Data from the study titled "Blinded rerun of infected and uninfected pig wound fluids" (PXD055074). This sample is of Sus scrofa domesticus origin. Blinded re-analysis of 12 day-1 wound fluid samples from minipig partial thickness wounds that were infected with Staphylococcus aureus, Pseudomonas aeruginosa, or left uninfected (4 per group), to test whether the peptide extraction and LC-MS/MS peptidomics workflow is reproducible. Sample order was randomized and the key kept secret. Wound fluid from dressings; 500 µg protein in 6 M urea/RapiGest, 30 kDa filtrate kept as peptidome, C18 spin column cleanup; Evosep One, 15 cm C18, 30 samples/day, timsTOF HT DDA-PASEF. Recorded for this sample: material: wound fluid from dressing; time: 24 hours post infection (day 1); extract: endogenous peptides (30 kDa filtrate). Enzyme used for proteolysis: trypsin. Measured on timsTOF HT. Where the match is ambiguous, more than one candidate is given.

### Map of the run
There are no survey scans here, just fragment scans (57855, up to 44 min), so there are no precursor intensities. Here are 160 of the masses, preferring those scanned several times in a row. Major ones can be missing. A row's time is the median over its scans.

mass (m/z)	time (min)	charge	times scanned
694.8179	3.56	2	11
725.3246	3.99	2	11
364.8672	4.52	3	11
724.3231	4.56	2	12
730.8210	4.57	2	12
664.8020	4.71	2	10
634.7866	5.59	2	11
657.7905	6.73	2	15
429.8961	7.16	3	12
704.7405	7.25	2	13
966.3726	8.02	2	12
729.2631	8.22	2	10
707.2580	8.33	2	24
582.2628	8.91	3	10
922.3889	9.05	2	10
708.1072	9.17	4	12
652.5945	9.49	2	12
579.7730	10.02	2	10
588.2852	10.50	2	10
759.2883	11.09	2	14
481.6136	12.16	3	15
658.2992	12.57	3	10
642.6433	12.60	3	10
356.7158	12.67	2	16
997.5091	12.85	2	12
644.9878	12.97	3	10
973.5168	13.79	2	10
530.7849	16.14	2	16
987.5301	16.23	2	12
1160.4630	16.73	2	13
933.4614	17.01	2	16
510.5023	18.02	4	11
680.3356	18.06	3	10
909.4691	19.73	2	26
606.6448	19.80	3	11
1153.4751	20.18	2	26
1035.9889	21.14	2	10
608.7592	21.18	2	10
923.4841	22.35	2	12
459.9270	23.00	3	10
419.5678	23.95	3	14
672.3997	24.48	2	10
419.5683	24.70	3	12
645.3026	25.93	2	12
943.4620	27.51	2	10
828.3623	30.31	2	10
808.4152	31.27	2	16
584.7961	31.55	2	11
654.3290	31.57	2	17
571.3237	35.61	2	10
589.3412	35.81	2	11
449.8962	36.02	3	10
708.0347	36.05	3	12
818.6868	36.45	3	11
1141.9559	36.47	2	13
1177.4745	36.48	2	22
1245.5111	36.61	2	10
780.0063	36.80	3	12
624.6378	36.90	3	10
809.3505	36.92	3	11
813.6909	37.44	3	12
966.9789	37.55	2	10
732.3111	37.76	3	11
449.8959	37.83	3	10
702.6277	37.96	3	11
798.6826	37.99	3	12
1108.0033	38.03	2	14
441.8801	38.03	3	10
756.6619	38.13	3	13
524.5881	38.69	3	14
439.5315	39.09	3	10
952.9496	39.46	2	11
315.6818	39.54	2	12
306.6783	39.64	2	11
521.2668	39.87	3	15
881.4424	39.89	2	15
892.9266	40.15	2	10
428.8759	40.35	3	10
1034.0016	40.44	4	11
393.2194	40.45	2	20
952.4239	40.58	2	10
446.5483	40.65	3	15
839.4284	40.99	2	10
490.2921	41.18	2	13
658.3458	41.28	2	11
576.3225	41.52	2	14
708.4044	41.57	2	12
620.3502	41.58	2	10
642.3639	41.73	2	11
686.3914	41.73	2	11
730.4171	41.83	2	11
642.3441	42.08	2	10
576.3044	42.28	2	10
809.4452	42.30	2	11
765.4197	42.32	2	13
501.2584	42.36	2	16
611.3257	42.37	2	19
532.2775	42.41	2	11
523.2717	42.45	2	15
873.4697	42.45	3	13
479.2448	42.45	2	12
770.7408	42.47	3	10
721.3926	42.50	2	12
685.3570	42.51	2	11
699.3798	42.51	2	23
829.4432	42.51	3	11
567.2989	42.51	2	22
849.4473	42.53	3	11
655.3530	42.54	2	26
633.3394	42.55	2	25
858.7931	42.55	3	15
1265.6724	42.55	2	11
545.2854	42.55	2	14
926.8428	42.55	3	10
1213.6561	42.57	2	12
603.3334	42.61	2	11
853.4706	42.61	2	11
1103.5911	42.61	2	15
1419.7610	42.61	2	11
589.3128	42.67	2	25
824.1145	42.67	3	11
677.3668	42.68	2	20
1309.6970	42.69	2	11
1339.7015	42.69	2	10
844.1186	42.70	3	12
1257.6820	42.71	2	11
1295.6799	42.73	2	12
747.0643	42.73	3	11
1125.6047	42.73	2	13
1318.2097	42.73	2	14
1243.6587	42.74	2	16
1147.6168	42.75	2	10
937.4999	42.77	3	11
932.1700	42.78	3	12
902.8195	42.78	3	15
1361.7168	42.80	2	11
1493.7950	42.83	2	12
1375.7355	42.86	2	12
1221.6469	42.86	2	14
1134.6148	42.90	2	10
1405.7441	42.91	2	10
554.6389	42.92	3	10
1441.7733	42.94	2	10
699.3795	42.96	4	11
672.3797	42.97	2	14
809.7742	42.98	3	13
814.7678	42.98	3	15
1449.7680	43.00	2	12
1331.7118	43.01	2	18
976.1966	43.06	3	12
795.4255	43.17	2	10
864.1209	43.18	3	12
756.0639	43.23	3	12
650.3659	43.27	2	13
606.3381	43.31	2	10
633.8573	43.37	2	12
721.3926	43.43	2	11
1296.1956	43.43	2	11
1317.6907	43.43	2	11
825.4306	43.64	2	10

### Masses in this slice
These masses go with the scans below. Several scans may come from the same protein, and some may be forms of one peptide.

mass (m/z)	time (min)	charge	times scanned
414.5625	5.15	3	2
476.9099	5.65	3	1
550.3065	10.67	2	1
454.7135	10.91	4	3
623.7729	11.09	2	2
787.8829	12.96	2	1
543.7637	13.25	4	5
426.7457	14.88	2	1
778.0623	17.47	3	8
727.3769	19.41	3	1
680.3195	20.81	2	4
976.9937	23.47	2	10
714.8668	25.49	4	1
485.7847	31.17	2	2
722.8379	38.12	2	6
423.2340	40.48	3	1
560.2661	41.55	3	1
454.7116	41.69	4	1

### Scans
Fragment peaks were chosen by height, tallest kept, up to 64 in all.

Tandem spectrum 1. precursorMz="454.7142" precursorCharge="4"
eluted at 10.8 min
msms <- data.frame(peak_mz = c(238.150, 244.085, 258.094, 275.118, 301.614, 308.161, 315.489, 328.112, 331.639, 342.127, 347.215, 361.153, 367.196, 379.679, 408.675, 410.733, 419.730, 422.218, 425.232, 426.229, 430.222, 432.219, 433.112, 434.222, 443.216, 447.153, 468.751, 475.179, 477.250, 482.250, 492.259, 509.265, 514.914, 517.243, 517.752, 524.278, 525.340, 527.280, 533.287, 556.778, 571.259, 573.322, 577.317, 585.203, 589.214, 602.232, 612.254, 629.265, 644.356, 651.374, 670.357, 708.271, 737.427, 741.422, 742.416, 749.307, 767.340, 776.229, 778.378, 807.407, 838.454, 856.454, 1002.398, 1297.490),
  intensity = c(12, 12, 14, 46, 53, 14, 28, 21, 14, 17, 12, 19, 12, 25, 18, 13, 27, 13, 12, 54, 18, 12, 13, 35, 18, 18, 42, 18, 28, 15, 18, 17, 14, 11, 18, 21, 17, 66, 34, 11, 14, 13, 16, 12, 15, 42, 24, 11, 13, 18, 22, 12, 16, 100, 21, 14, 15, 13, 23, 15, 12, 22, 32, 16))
Top candidate: HHPDDFNPSVHASLDK
P(correct): 0.70
Annotated peaks: [(301.614, "b5(2+)"), (328.112, "internal-PDD"), (419.730, "y8-H2O(2+)"), (468.751, "y9-NH3(2+)"), (475.179, "internal-PDDF"), (477.250, "y9(2+)"), (492.259, "internal-PSVHA"), (533.287, "y5"), (602.232, "b5"), (670.357, "y6"), (749.307, "b6"), (838.454, "y8-H2O"), (856.454, "y8")]

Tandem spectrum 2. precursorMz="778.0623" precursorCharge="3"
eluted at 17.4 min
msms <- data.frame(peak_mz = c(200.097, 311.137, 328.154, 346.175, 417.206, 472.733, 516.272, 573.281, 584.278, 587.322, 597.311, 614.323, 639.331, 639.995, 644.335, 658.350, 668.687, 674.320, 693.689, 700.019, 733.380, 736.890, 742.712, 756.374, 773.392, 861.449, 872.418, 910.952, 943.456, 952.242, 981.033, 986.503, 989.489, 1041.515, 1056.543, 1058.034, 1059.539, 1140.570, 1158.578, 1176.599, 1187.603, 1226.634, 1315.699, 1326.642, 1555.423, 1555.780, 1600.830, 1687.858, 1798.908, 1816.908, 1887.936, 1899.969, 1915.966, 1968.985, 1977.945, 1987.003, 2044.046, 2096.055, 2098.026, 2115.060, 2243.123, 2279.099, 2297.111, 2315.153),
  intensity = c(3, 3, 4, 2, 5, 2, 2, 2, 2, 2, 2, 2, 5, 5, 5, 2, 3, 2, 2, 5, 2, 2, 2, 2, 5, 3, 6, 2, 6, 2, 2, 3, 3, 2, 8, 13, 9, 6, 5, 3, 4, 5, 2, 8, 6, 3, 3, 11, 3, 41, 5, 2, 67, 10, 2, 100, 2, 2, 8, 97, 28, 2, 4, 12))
Top candidate: no reliable match

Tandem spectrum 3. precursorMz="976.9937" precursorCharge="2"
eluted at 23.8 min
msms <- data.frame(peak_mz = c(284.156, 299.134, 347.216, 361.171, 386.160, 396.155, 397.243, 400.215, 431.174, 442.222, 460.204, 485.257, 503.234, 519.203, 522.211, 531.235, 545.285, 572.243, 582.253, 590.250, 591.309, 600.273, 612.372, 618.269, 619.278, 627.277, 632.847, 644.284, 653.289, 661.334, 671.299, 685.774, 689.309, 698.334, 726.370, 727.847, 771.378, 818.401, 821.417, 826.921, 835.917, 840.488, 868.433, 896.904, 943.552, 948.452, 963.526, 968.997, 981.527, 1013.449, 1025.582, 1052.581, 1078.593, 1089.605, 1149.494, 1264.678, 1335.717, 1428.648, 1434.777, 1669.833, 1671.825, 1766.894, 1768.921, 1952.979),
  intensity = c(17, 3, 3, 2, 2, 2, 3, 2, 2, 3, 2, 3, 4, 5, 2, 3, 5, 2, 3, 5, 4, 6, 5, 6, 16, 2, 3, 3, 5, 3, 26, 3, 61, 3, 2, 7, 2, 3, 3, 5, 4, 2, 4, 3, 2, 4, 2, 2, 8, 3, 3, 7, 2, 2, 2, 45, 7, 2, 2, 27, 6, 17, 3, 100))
Top candidate: SAASSDVAPPETDISKLPPA
P(correct): 0.90
Annotated peaks: [(284.156, "y3"), (299.134, "b4-H2O"), (386.160, "b5-H2O"), (397.243, "y4"), (519.203, "b6"), (600.273, "b7-H2O"), (612.372, "y6"), (618.269, "b7"), (632.847, "y12(2+)"), (671.299, "b8-H2O"), (689.309, "b8"), (840.488, "y8"), (1052.581, "y10-H2O"), (1264.678, "y12"), (1335.717, "y13"), (1428.648, "b15"), (1434.777, "y14"), (1669.833, "b17"), (1766.894, "b18"), (1952.979, "precursor")]

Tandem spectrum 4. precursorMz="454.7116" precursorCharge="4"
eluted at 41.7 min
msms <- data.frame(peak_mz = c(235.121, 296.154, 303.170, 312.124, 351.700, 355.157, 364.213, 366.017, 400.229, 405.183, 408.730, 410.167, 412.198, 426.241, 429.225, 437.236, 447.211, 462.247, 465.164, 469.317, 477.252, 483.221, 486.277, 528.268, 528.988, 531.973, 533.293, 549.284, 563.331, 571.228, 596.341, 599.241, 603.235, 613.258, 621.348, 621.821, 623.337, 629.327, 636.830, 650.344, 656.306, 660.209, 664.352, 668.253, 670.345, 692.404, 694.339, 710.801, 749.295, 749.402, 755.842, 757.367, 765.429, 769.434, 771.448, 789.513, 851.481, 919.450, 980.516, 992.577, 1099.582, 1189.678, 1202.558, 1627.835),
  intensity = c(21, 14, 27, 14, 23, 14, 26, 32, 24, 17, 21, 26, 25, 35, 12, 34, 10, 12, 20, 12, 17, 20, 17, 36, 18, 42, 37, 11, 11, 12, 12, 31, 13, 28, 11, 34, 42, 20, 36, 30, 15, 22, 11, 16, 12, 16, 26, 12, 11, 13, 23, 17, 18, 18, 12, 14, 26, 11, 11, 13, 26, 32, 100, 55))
Top candidate: HHPDDFNPSVHASLDK
P(correct): 0.65
Annotated peaks: [(462.247, "y4"), (477.252, "y9(2+)"), (533.293, "y5"), (656.306, "y12-H2O(2+)"), (670.345, "y6"), (749.295, "b6"), (769.434, "y7")]

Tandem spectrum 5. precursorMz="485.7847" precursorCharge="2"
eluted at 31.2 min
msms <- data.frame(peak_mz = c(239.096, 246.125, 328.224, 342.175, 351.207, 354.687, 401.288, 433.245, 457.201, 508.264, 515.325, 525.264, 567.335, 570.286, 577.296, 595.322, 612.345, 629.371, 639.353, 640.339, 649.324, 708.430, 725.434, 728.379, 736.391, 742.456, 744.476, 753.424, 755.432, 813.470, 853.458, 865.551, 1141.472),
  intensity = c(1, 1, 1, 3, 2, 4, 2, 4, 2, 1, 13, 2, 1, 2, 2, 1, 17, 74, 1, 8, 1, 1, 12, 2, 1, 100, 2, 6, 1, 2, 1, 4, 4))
Top candidate: DIINNILR
P(correct): 0.99
Annotated peaks: [(342.175, "internal-INN"), (401.288, "y3"), (515.325, "y4"), (570.286, "b5"), (612.345, "y5-NH3"), (629.371, "y5"), (725.434, "y6-NH3"), (742.456, "y6")]

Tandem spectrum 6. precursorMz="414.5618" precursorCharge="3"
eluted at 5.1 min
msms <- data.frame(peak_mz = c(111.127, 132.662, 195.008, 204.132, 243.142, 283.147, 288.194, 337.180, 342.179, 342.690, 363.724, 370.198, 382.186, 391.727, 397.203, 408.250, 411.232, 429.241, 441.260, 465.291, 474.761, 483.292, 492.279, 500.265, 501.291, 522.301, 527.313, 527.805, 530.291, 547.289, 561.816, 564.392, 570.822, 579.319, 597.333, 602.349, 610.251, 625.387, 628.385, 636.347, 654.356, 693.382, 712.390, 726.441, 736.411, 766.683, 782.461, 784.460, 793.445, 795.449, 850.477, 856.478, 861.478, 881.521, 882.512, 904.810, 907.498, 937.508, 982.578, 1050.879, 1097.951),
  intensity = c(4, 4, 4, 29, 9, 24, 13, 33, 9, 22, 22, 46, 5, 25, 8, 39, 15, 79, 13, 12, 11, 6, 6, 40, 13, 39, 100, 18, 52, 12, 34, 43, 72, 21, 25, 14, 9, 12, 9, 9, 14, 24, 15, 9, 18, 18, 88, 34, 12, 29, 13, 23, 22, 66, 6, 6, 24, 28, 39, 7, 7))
Top candidate: TSATVGPKAPAGGK
P(correct): 0.99
Annotated peaks: [(204.132, "y2"), (391.727, "y9(2+)"), (429.241, "y5"), (441.260, "y10(2+)"), (522.301, "internal-PKAPAG"), (527.313, "y12(2+)"), (561.816, "y13-H2O(2+)"), (570.822, "y13(2+)"), (628.385, "y7"), (782.461, "y9"), (795.449, "b9-H2O"), (881.521, "y10"), (982.578, "y11")]

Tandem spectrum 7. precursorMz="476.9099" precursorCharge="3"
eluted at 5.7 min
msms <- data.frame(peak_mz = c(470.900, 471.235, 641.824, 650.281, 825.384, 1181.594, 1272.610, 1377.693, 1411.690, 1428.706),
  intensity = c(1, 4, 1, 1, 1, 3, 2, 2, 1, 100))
Top candidate: (ac)-STRTVSSSSYRR
P(correct): 0.35
Annotated peaks: [(470.900, "precursor-H2O(3+)"), (471.235, "y8(2+)"), (641.824, "y11-NH3(2+)"), (825.384, "y7-NH3"), (1181.594, "y10-NH3")]

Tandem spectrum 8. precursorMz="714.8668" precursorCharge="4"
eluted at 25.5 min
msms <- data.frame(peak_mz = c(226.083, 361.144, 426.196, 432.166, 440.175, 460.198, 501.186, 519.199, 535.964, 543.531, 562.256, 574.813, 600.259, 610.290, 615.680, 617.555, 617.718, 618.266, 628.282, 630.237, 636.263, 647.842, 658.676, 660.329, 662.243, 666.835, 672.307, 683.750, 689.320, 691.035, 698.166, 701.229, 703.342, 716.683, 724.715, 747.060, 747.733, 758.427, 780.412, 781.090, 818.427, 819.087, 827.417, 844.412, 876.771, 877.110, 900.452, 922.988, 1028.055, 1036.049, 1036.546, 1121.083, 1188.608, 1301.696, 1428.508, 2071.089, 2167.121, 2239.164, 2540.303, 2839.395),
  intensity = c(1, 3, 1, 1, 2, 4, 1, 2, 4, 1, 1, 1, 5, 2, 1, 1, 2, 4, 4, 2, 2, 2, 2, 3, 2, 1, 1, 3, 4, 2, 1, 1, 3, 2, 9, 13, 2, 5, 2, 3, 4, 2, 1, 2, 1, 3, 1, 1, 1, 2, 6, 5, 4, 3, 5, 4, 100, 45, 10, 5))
Relative to scan 3, this peptide measures about 903.47 Da heavier. The peaks in common include that scan's b6, b7 and b8. Moved by the same mass: scan 3's y13 to 2239.164 (y20 here).
Top candidate: SAASSDVAPPETDISKLPPAARDLYER
P(correct): 0.90
Annotated peaks: [(501.186, "b6-H2O"), (519.199, "b6"), (600.259, "b7-H2O"), (618.266, "b7"), (658.676, "y17(3+)"), (689.320, "b8"), (691.035, "y18(3+)"), (747.060, "y20(3+)"), (758.427, "y13(2+)"), (818.427, "y22(3+)"), (922.988, "y16(2+)"), (1036.049, "y18(2+)"), (2071.089, "y18"), (2239.164, "y20"), (2540.303, "y23")]

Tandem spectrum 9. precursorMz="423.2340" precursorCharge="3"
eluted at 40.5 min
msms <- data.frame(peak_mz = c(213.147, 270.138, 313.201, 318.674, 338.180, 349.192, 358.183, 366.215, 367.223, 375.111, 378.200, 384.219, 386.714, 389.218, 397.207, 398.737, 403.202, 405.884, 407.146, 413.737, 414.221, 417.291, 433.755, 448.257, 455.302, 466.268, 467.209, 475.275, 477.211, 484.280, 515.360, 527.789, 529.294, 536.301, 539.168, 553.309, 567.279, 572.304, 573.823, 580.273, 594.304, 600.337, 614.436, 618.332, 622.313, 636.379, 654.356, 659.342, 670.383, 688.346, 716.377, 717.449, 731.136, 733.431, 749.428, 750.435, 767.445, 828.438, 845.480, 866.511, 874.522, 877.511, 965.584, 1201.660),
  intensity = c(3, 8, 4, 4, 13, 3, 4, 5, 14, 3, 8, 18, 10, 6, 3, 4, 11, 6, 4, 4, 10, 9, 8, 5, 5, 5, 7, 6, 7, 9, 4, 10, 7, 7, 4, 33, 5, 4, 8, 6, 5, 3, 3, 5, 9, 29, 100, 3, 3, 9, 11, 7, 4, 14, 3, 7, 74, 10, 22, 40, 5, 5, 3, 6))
Top candidate: NVSTVLTSKYR
P(correct): 0.99
Annotated peaks: [(318.674, "y5-H2O(2+)"), (338.180, "y2"), (384.219, "y6(2+)"), (433.755, "y7(2+)"), (466.268, "y3"), (475.275, "y8-H2O(2+)"), (484.280, "y8(2+)"), (527.789, "y9(2+)"), (553.309, "y4"), (654.356, "y5"), (749.428, "y6-H2O"), (767.445, "y6"), (866.511, "y7")]

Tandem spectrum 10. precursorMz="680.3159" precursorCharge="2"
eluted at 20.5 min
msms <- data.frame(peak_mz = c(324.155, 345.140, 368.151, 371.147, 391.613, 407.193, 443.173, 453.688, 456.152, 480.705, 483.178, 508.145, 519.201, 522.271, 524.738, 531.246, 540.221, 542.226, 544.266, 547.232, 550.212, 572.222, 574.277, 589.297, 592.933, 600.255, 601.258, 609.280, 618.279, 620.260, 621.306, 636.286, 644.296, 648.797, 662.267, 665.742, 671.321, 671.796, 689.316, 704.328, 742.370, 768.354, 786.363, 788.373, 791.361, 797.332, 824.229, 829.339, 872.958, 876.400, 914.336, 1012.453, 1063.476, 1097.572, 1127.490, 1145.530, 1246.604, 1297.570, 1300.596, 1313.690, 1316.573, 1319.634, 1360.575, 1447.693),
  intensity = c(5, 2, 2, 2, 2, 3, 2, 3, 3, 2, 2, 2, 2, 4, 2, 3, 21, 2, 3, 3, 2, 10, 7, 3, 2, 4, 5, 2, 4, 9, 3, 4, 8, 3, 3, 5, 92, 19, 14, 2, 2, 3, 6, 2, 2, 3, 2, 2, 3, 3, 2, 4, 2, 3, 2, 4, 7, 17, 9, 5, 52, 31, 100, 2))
Relative to scan 3, this peptide measures about 593.36 Da lighter. Shared peaks include that scan's b6, b7 and b8. Shifted by that mass: scan 3's y12 to 671.321 (y6 here), y13 to 742.370 (y7 here).
Top candidate: SAASSDVAPPETDI
P(correct): 0.80
Annotated peaks: [(324.155, "internal-PPE"), (519.201, "b6"), (574.277, "y5"), (600.255, "b7-H2O"), (618.279, "b7"), (671.321, "y6"), (671.796, "precursor-NH3(2+)"), (689.316, "b8"), (742.370, "y7"), (768.354, "b9-H2O"), (786.363, "b9"), (1012.453, "b11")]

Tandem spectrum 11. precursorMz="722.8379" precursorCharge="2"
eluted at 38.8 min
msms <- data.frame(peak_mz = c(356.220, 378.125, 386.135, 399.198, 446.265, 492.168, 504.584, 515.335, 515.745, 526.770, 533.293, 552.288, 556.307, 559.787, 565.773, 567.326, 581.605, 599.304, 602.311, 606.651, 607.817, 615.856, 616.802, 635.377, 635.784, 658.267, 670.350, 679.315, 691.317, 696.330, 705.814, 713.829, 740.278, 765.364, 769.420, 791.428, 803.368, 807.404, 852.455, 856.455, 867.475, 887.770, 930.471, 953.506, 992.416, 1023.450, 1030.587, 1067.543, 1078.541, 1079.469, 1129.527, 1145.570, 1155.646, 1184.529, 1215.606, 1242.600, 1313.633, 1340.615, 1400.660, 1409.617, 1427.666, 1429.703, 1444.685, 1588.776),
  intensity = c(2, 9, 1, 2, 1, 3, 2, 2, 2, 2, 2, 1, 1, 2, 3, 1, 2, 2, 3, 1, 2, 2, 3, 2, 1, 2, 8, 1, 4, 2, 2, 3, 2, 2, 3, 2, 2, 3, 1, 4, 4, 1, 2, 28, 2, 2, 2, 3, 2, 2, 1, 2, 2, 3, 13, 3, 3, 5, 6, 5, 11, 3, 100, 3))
Top candidate: DDFNPSVHASLDK
P(correct): 0.99
Annotated peaks: [(378.125, "b3"), (492.168, "b4"), (533.293, "y5"), (599.304, "y11-NH3(2+)"), (607.817, "y11(2+)"), (670.350, "y6"), (713.829, "precursor-H2O(2+)"), (769.420, "y7"), (856.455, "y8"), (953.506, "y9"), (1067.543, "y10")]

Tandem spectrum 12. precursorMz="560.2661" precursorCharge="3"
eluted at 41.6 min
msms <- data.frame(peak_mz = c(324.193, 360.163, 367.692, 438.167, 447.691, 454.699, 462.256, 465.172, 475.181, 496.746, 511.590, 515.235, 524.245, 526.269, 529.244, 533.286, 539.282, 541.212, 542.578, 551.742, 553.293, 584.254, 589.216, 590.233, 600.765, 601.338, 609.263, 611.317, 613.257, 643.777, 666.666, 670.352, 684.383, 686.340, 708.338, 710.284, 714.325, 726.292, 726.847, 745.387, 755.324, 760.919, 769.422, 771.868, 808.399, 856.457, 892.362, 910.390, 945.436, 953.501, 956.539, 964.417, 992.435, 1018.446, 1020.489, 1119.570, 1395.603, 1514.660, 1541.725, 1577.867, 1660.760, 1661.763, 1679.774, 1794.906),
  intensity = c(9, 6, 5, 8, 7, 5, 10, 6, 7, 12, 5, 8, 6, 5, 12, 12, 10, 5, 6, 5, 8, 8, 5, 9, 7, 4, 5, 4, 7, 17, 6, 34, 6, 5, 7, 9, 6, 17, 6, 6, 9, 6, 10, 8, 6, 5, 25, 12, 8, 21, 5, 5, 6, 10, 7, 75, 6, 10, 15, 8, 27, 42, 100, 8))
Relative to scan 11, this peptide measures about 234.12 Da heavier. Recurring here: scan 11's y5, y6, y7, y8 and y9. Shifted by that mass: that scan's b4 to 726.292 (b6 here).
Top candidate: HPDDFNPSVHASLDK
P(correct): 0.99
Annotated peaks: [(462.256, "y4"), (465.172, "b4"), (475.181, "internal-PDDF"), (533.286, "y5"), (600.765, "b11-NH3(2+)"), (609.263, "b11(2+)"), (643.777, "b12-H2O(2+)"), (670.352, "y6"), (714.325, "y13-NH3(2+)"), (726.292, "b6"), (769.422, "y7"), (856.457, "y8"), (892.362, "b8-H2O"), (953.501, "y9"), (1514.660, "b14-H2O"), (1541.725, "y14")]

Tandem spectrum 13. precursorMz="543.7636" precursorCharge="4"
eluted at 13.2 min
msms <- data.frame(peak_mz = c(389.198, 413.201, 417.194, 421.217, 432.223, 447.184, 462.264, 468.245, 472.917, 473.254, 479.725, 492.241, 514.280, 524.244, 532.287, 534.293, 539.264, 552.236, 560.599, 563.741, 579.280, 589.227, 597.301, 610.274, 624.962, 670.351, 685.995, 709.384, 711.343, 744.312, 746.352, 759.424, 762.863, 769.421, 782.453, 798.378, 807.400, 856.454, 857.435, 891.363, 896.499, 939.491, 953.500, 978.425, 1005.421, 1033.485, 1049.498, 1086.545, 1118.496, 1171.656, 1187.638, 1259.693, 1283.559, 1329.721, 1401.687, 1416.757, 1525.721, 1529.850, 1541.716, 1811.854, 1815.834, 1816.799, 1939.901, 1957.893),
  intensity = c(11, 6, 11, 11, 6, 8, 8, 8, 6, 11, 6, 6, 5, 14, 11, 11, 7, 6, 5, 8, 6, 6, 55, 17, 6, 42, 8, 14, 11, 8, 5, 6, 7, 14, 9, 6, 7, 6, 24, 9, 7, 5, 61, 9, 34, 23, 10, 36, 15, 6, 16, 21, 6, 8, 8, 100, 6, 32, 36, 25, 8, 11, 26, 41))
Relative to scan 12, this peptide measures about 493.25 Da heavier. Shared peaks include scan 12's y4, y6, y7, y8, y9 and y14.
Top candidate: TLAAHHPDDFNPSVHASLDK
P(correct): 0.90
Annotated peaks: [(413.201, "b8-H2O(2+)"), (421.217, "internal-PSVH"), (462.264, "y4"), (468.245, "y9-H2O(2+)"), (479.725, "b9(2+)"), (539.264, "precursor-H2O(4+)"), (589.227, "internal-PDDFN"), (610.274, "b11(2+)"), (670.351, "y6"), (762.863, "y14-NH3(2+)"), (769.421, "y7"), (856.454, "y8"), (953.500, "y9"), (1541.716, "y14"), (1815.834, "y16"), (1939.901, "y18-H2O"), (1957.893, "y18")]

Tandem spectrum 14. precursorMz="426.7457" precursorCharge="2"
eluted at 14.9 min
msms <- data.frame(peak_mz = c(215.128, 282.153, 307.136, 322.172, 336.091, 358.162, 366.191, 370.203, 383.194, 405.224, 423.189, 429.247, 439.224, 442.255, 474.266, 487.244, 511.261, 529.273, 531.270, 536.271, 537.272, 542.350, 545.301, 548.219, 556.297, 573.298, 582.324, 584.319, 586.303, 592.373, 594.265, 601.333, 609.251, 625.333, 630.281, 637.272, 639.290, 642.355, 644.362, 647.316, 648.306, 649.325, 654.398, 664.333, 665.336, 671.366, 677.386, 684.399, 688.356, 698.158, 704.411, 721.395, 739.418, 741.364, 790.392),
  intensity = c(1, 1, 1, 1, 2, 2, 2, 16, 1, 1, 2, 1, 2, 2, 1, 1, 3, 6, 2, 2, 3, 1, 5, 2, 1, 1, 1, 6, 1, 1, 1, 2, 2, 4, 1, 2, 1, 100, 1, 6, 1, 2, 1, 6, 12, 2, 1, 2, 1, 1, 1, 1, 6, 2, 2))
Top candidate: LPPAARDL
P(correct): 0.99
Annotated peaks: [(370.203, "y7(2+)"), (474.266, "y4"), (511.261, "internal-PAARD"), (545.301, "y5"), (625.333, "y6-NH3"), (642.355, "y6"), (721.395, "b7")]

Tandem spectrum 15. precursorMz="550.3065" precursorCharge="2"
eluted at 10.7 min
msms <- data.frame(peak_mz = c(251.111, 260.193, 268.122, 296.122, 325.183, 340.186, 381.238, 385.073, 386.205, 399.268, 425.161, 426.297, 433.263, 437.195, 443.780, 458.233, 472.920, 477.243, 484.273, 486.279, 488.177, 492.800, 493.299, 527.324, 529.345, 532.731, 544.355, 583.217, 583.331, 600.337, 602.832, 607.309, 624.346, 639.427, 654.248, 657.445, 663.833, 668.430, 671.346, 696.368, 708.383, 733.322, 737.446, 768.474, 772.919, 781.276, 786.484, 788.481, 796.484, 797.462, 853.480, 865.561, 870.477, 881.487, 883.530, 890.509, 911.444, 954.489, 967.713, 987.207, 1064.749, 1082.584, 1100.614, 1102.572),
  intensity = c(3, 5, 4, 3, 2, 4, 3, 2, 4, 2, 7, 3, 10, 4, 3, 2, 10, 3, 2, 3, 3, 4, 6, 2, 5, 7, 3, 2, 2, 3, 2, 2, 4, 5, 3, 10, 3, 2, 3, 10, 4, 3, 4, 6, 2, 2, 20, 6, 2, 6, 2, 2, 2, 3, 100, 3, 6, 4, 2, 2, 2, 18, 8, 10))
Top candidate: DTPELQRIK
P(correct): 0.55
Close rivals: DTPEIQRIK (0.20); DTPELQRLK (0.20)
The sequence fits with Ile and with Leu.
Annotated peaks for the first candidate: [(260.193, "y2"), (296.122, "b3-H2O"), (340.186, "internal-PEL"), (399.268, "y3-NH3"), (425.161, "b4-H2O"), (433.263, "y7-H2O(2+)"), (484.273, "y8-NH3(2+)"), (492.800, "y8(2+)"), (527.324, "y4-NH3"), (544.355, "y4"), (624.346, "internal-PELQR"), (657.445, "y5"), (768.474, "y6-H2O"), (786.484, "y6"), (883.530, "y7")]

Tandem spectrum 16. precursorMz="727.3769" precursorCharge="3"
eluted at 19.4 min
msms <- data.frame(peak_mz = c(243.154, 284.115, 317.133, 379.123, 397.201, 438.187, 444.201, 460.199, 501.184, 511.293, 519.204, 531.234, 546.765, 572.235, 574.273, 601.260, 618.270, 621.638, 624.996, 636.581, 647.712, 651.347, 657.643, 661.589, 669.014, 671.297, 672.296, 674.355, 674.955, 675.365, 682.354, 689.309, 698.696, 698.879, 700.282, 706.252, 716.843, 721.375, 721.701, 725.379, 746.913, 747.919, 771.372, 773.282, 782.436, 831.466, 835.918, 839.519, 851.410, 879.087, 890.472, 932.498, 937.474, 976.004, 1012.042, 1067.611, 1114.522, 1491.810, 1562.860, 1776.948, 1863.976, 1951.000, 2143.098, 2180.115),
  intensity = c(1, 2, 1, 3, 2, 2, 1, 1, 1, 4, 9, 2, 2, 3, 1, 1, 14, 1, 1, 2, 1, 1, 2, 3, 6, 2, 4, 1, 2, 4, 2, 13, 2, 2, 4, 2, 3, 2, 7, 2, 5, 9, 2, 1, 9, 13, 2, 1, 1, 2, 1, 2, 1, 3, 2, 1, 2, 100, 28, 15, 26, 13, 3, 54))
Relative to scan 3, this peptide measures about 227.14 Da heavier. The peaks in common include scan 3's b6, b7 and b8. Moved by the same mass: scan 3's y3 to 511.293 (y5 here), y6 to 839.519 (y8 here), y8 to 1067.611 (y10 here), y12 to 1491.810 (y14 here), y13 to 1562.860 (y15 here).
Top candidate: SAASSDVAPPETDISKLPPAAR
P(correct): 0.90
Annotated peaks: [(501.184, "b6-H2O"), (511.293, "y5"), (519.204, "b6"), (618.270, "b7"), (671.297, "b8-H2O"), (689.309, "b8"), (721.375, "precursor-H2O(3+)"), (721.701, "precursor-NH3(3+)"), (831.466, "y16(2+)"), (839.519, "y8"), (932.498, "y18(2+)"), (976.004, "y19(2+)"), (1067.611, "y10"), (1491.810, "y14"), (1562.860, "y15"), (1776.948, "y17"), (1863.976, "y18"), (1951.000, "y19"), (2180.115, "precursor")]

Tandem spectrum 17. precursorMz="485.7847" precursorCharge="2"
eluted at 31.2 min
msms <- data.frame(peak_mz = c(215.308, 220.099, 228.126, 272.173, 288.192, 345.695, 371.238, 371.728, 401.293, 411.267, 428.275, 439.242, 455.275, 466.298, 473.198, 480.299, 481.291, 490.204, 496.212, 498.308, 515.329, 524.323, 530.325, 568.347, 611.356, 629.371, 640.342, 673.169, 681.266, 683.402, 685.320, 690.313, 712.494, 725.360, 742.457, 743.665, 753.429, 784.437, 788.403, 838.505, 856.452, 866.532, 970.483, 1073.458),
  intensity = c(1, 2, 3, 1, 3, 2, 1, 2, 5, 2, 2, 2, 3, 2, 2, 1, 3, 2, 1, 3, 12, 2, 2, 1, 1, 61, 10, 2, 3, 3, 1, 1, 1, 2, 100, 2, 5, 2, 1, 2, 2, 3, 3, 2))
The same precursor as scan 5 and at about the same time. Shared peaks include scan 5's y3, y4, y5 and y6.
Top candidate: DIINNILR
P(correct): 0.99
Annotated peaks: [(371.728, "y6(2+)"), (401.293, "y3"), (428.275, "y7(2+)"), (498.308, "y4-NH3"), (515.329, "y4"), (629.371, "y5"), (742.457, "y6"), (838.505, "y7-NH3")]

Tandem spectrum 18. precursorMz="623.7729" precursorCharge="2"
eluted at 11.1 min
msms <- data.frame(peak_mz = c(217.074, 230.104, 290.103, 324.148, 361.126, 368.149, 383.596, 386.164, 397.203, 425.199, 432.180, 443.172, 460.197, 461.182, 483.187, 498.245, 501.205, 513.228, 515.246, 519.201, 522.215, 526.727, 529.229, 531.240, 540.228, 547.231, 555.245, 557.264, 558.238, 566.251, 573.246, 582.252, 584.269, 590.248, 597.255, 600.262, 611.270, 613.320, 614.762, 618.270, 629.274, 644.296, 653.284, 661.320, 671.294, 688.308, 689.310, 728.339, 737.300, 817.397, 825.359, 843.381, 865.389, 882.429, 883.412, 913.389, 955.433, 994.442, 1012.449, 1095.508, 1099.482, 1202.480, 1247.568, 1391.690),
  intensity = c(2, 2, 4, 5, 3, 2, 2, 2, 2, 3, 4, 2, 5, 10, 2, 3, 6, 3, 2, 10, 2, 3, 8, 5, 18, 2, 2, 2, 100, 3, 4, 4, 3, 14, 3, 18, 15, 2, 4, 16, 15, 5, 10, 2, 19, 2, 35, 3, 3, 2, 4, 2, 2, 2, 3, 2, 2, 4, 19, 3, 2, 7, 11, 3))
Compared with scan 3, the neutral mass is about 706.44 Da lighter. Shared peaks include scan 3's b6, b7 and b8. Moved by the same mass: scan 3's y12 to 558.238 (y5 here), y13 to 629.274 (y6 here), y14 to 728.339 (y7 here).
Top candidate: SAASSDVAPPETD
P(correct): 0.99
Annotated peaks: [(386.164, "b5-H2O"), (425.199, "internal-PPET"), (443.172, "y4-H2O"), (461.182, "y4"), (519.201, "b6"), (540.228, "y5-H2O"), (558.238, "y5"), (600.262, "b7-H2O"), (611.270, "y6-H2O"), (614.762, "precursor-H2O(2+)"), (618.270, "b7"), (629.274, "y6"), (671.294, "b8-H2O"), (689.310, "b8"), (728.339, "y7"), (825.359, "y8-H2O"), (843.381, "y8"), (865.389, "b10-H2O"), (883.412, "b10"), (994.442, "b11-H2O"), (1012.449, "b11"), (1095.508, "b12-H2O")]

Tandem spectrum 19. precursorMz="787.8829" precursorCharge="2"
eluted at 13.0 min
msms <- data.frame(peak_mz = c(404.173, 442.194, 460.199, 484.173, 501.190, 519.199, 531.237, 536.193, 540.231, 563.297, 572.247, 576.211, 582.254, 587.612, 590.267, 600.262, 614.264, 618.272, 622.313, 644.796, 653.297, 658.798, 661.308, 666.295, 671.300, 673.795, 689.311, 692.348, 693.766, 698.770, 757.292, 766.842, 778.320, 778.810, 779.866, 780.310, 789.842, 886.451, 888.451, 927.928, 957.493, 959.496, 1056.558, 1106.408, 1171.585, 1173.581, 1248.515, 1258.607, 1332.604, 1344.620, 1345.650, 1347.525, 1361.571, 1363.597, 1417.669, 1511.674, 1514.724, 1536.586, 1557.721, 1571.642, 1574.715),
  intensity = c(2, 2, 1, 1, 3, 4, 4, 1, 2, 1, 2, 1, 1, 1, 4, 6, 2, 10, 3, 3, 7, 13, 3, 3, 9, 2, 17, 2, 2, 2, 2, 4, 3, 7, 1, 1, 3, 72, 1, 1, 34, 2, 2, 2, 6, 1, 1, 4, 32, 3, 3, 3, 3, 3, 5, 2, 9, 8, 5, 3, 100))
Against scan 18, this peptide measures about 328.22 Da heavier. Recurring here: that scan's b6, b7 and b8. Moved by the same mass: that scan's y5 to 886.451 (y8 here), y6 to 957.493 (y9 here), y7 to 1056.558 (y10 here), y8 to 1171.585 (y11 here).
Top candidate: SAASSDVAPPETDISK
P(correct): 0.98
Annotated peaks: [(404.173, "b5"), (501.190, "b6-H2O"), (519.199, "b6"), (540.231, "internal-PPETD"), (563.297, "y5"), (600.262, "b7-H2O"), (618.272, "b7"), (671.300, "b8-H2O"), (689.311, "b8"), (692.348, "y6"), (886.451, "y8"), (957.493, "y9"), (1056.558, "y10"), (1171.585, "y11"), (1258.607, "y12"), (1345.650, "y13")]

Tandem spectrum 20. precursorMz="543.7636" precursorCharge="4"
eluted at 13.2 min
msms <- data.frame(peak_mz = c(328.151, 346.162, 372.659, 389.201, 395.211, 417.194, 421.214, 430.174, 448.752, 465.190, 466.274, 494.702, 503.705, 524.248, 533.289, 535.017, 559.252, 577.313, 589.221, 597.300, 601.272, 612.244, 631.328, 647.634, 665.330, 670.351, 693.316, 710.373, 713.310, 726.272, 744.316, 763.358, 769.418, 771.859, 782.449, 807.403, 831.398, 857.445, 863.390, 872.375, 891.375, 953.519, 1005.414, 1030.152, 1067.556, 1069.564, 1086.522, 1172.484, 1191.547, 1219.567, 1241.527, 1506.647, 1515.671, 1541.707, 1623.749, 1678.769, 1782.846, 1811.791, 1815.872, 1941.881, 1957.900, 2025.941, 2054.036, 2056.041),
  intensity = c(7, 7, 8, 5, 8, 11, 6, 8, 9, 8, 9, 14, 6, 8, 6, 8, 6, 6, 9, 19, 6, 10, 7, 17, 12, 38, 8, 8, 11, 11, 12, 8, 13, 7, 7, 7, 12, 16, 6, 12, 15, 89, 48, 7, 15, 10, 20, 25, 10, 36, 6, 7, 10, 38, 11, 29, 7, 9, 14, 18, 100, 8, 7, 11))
Same precursor as scan 13 and at about the same time. Recurring here: scan 13's y6, y7, y9, y14, y16 and y18.
Top candidate: TLAAHHPDDFNPSVHASLDK
P(correct): 0.99
Annotated peaks: [(346.162, "internal-AHH"), (533.289, "y5"), (589.221, "internal-PDDFN"), (601.272, "b11-H2O(2+)"), (631.328, "b6"), (665.330, "y12(2+)"), (670.351, "y6"), (693.316, "b13-H2O(2+)"), (710.373, "b7-H2O"), (769.418, "y7"), (953.519, "y9"), (1067.556, "y10"), (1086.522, "precursor(2+)"), (1191.547, "a11"), (1219.567, "b11"), (1541.707, "y14"), (1678.769, "y15"), (1815.872, "y16"), (1957.900, "y18"), (2025.941, "b19")]

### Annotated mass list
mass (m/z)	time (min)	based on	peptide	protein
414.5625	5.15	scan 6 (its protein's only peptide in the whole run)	TSATVGPKAPAGGK	Histone H2A (A0A480PJ61) (rests on one peptide)
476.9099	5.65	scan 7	(ac)-STRTVSSSSYRR (only a guess)	VIM, if the peptide is right
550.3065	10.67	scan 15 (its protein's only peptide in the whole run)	DTPELQRIK (I or L uncertain)	LASP1 (rests on one peptide)
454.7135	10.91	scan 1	HHPDDFNPSVHASLDK (uncertain)	HBA (or a close relative), if the peptide is right
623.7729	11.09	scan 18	SAASSDVAPPETD	15 kDa protein B-like (A0A4X1T4B8)
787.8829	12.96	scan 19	SAASSDVAPPETDISK	15 kDa protein B-like (A0A4X1T4B8)
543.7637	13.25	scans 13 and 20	TLAAHHPDDFNPSVHASLDK	HBA (or a close relative)
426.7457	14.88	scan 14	LPPAARDL	15 kDa protein B-like (A0A4X1T4B8)
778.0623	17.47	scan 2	unlabelled	-
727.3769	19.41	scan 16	SAASSDVAPPETDISKLPPAAR	15 kDa protein B-like (A0A4X1T4B8)
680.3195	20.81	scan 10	SAASSDVAPPETDI (uncertain)	15 kDa protein B-like (A0A4X1T4B8), if the peptide is right
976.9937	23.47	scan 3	SAASSDVAPPETDISKLPPA	15 kDa protein B-like (A0A4X1T4B8)
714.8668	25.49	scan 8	SAASSDVAPPETDISKLPPAARDLYER	15 kDa protein B-like (A0A4X1T4B8)
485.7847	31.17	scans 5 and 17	DIINNILR	15 kDa protein B-like (A0A4X1T4B8)
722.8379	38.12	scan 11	DDFNPSVHASLDK	HBA (or a close relative)
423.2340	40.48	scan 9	NVSTVLTSKYR	HBA (or a close relative)
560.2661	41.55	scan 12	HPDDFNPSVHASLDK	HBA (or a close relative)
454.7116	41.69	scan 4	HHPDDFNPSVHASLDK (uncertain)	HBA (or a close relative), if the peptide is right

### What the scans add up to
- Scans 3, 5, 8, 14, 16, 17, 18 and 19: 7 peptides of 15 kDa protein B-like (LOC100736951, A0A4X1T4B8). These scans cover residues 138-164 and 168-175 of its 177 residues. Scan 10 may belong here too.
- Scans 9, 11, 12, 13 and 20: 4 peptides of Hemoglobin subunit alpha (HBA, P01965). These scans cover residues 108-127 and 131-141 of its 141 residues. Scans 1 and 4 may belong here too.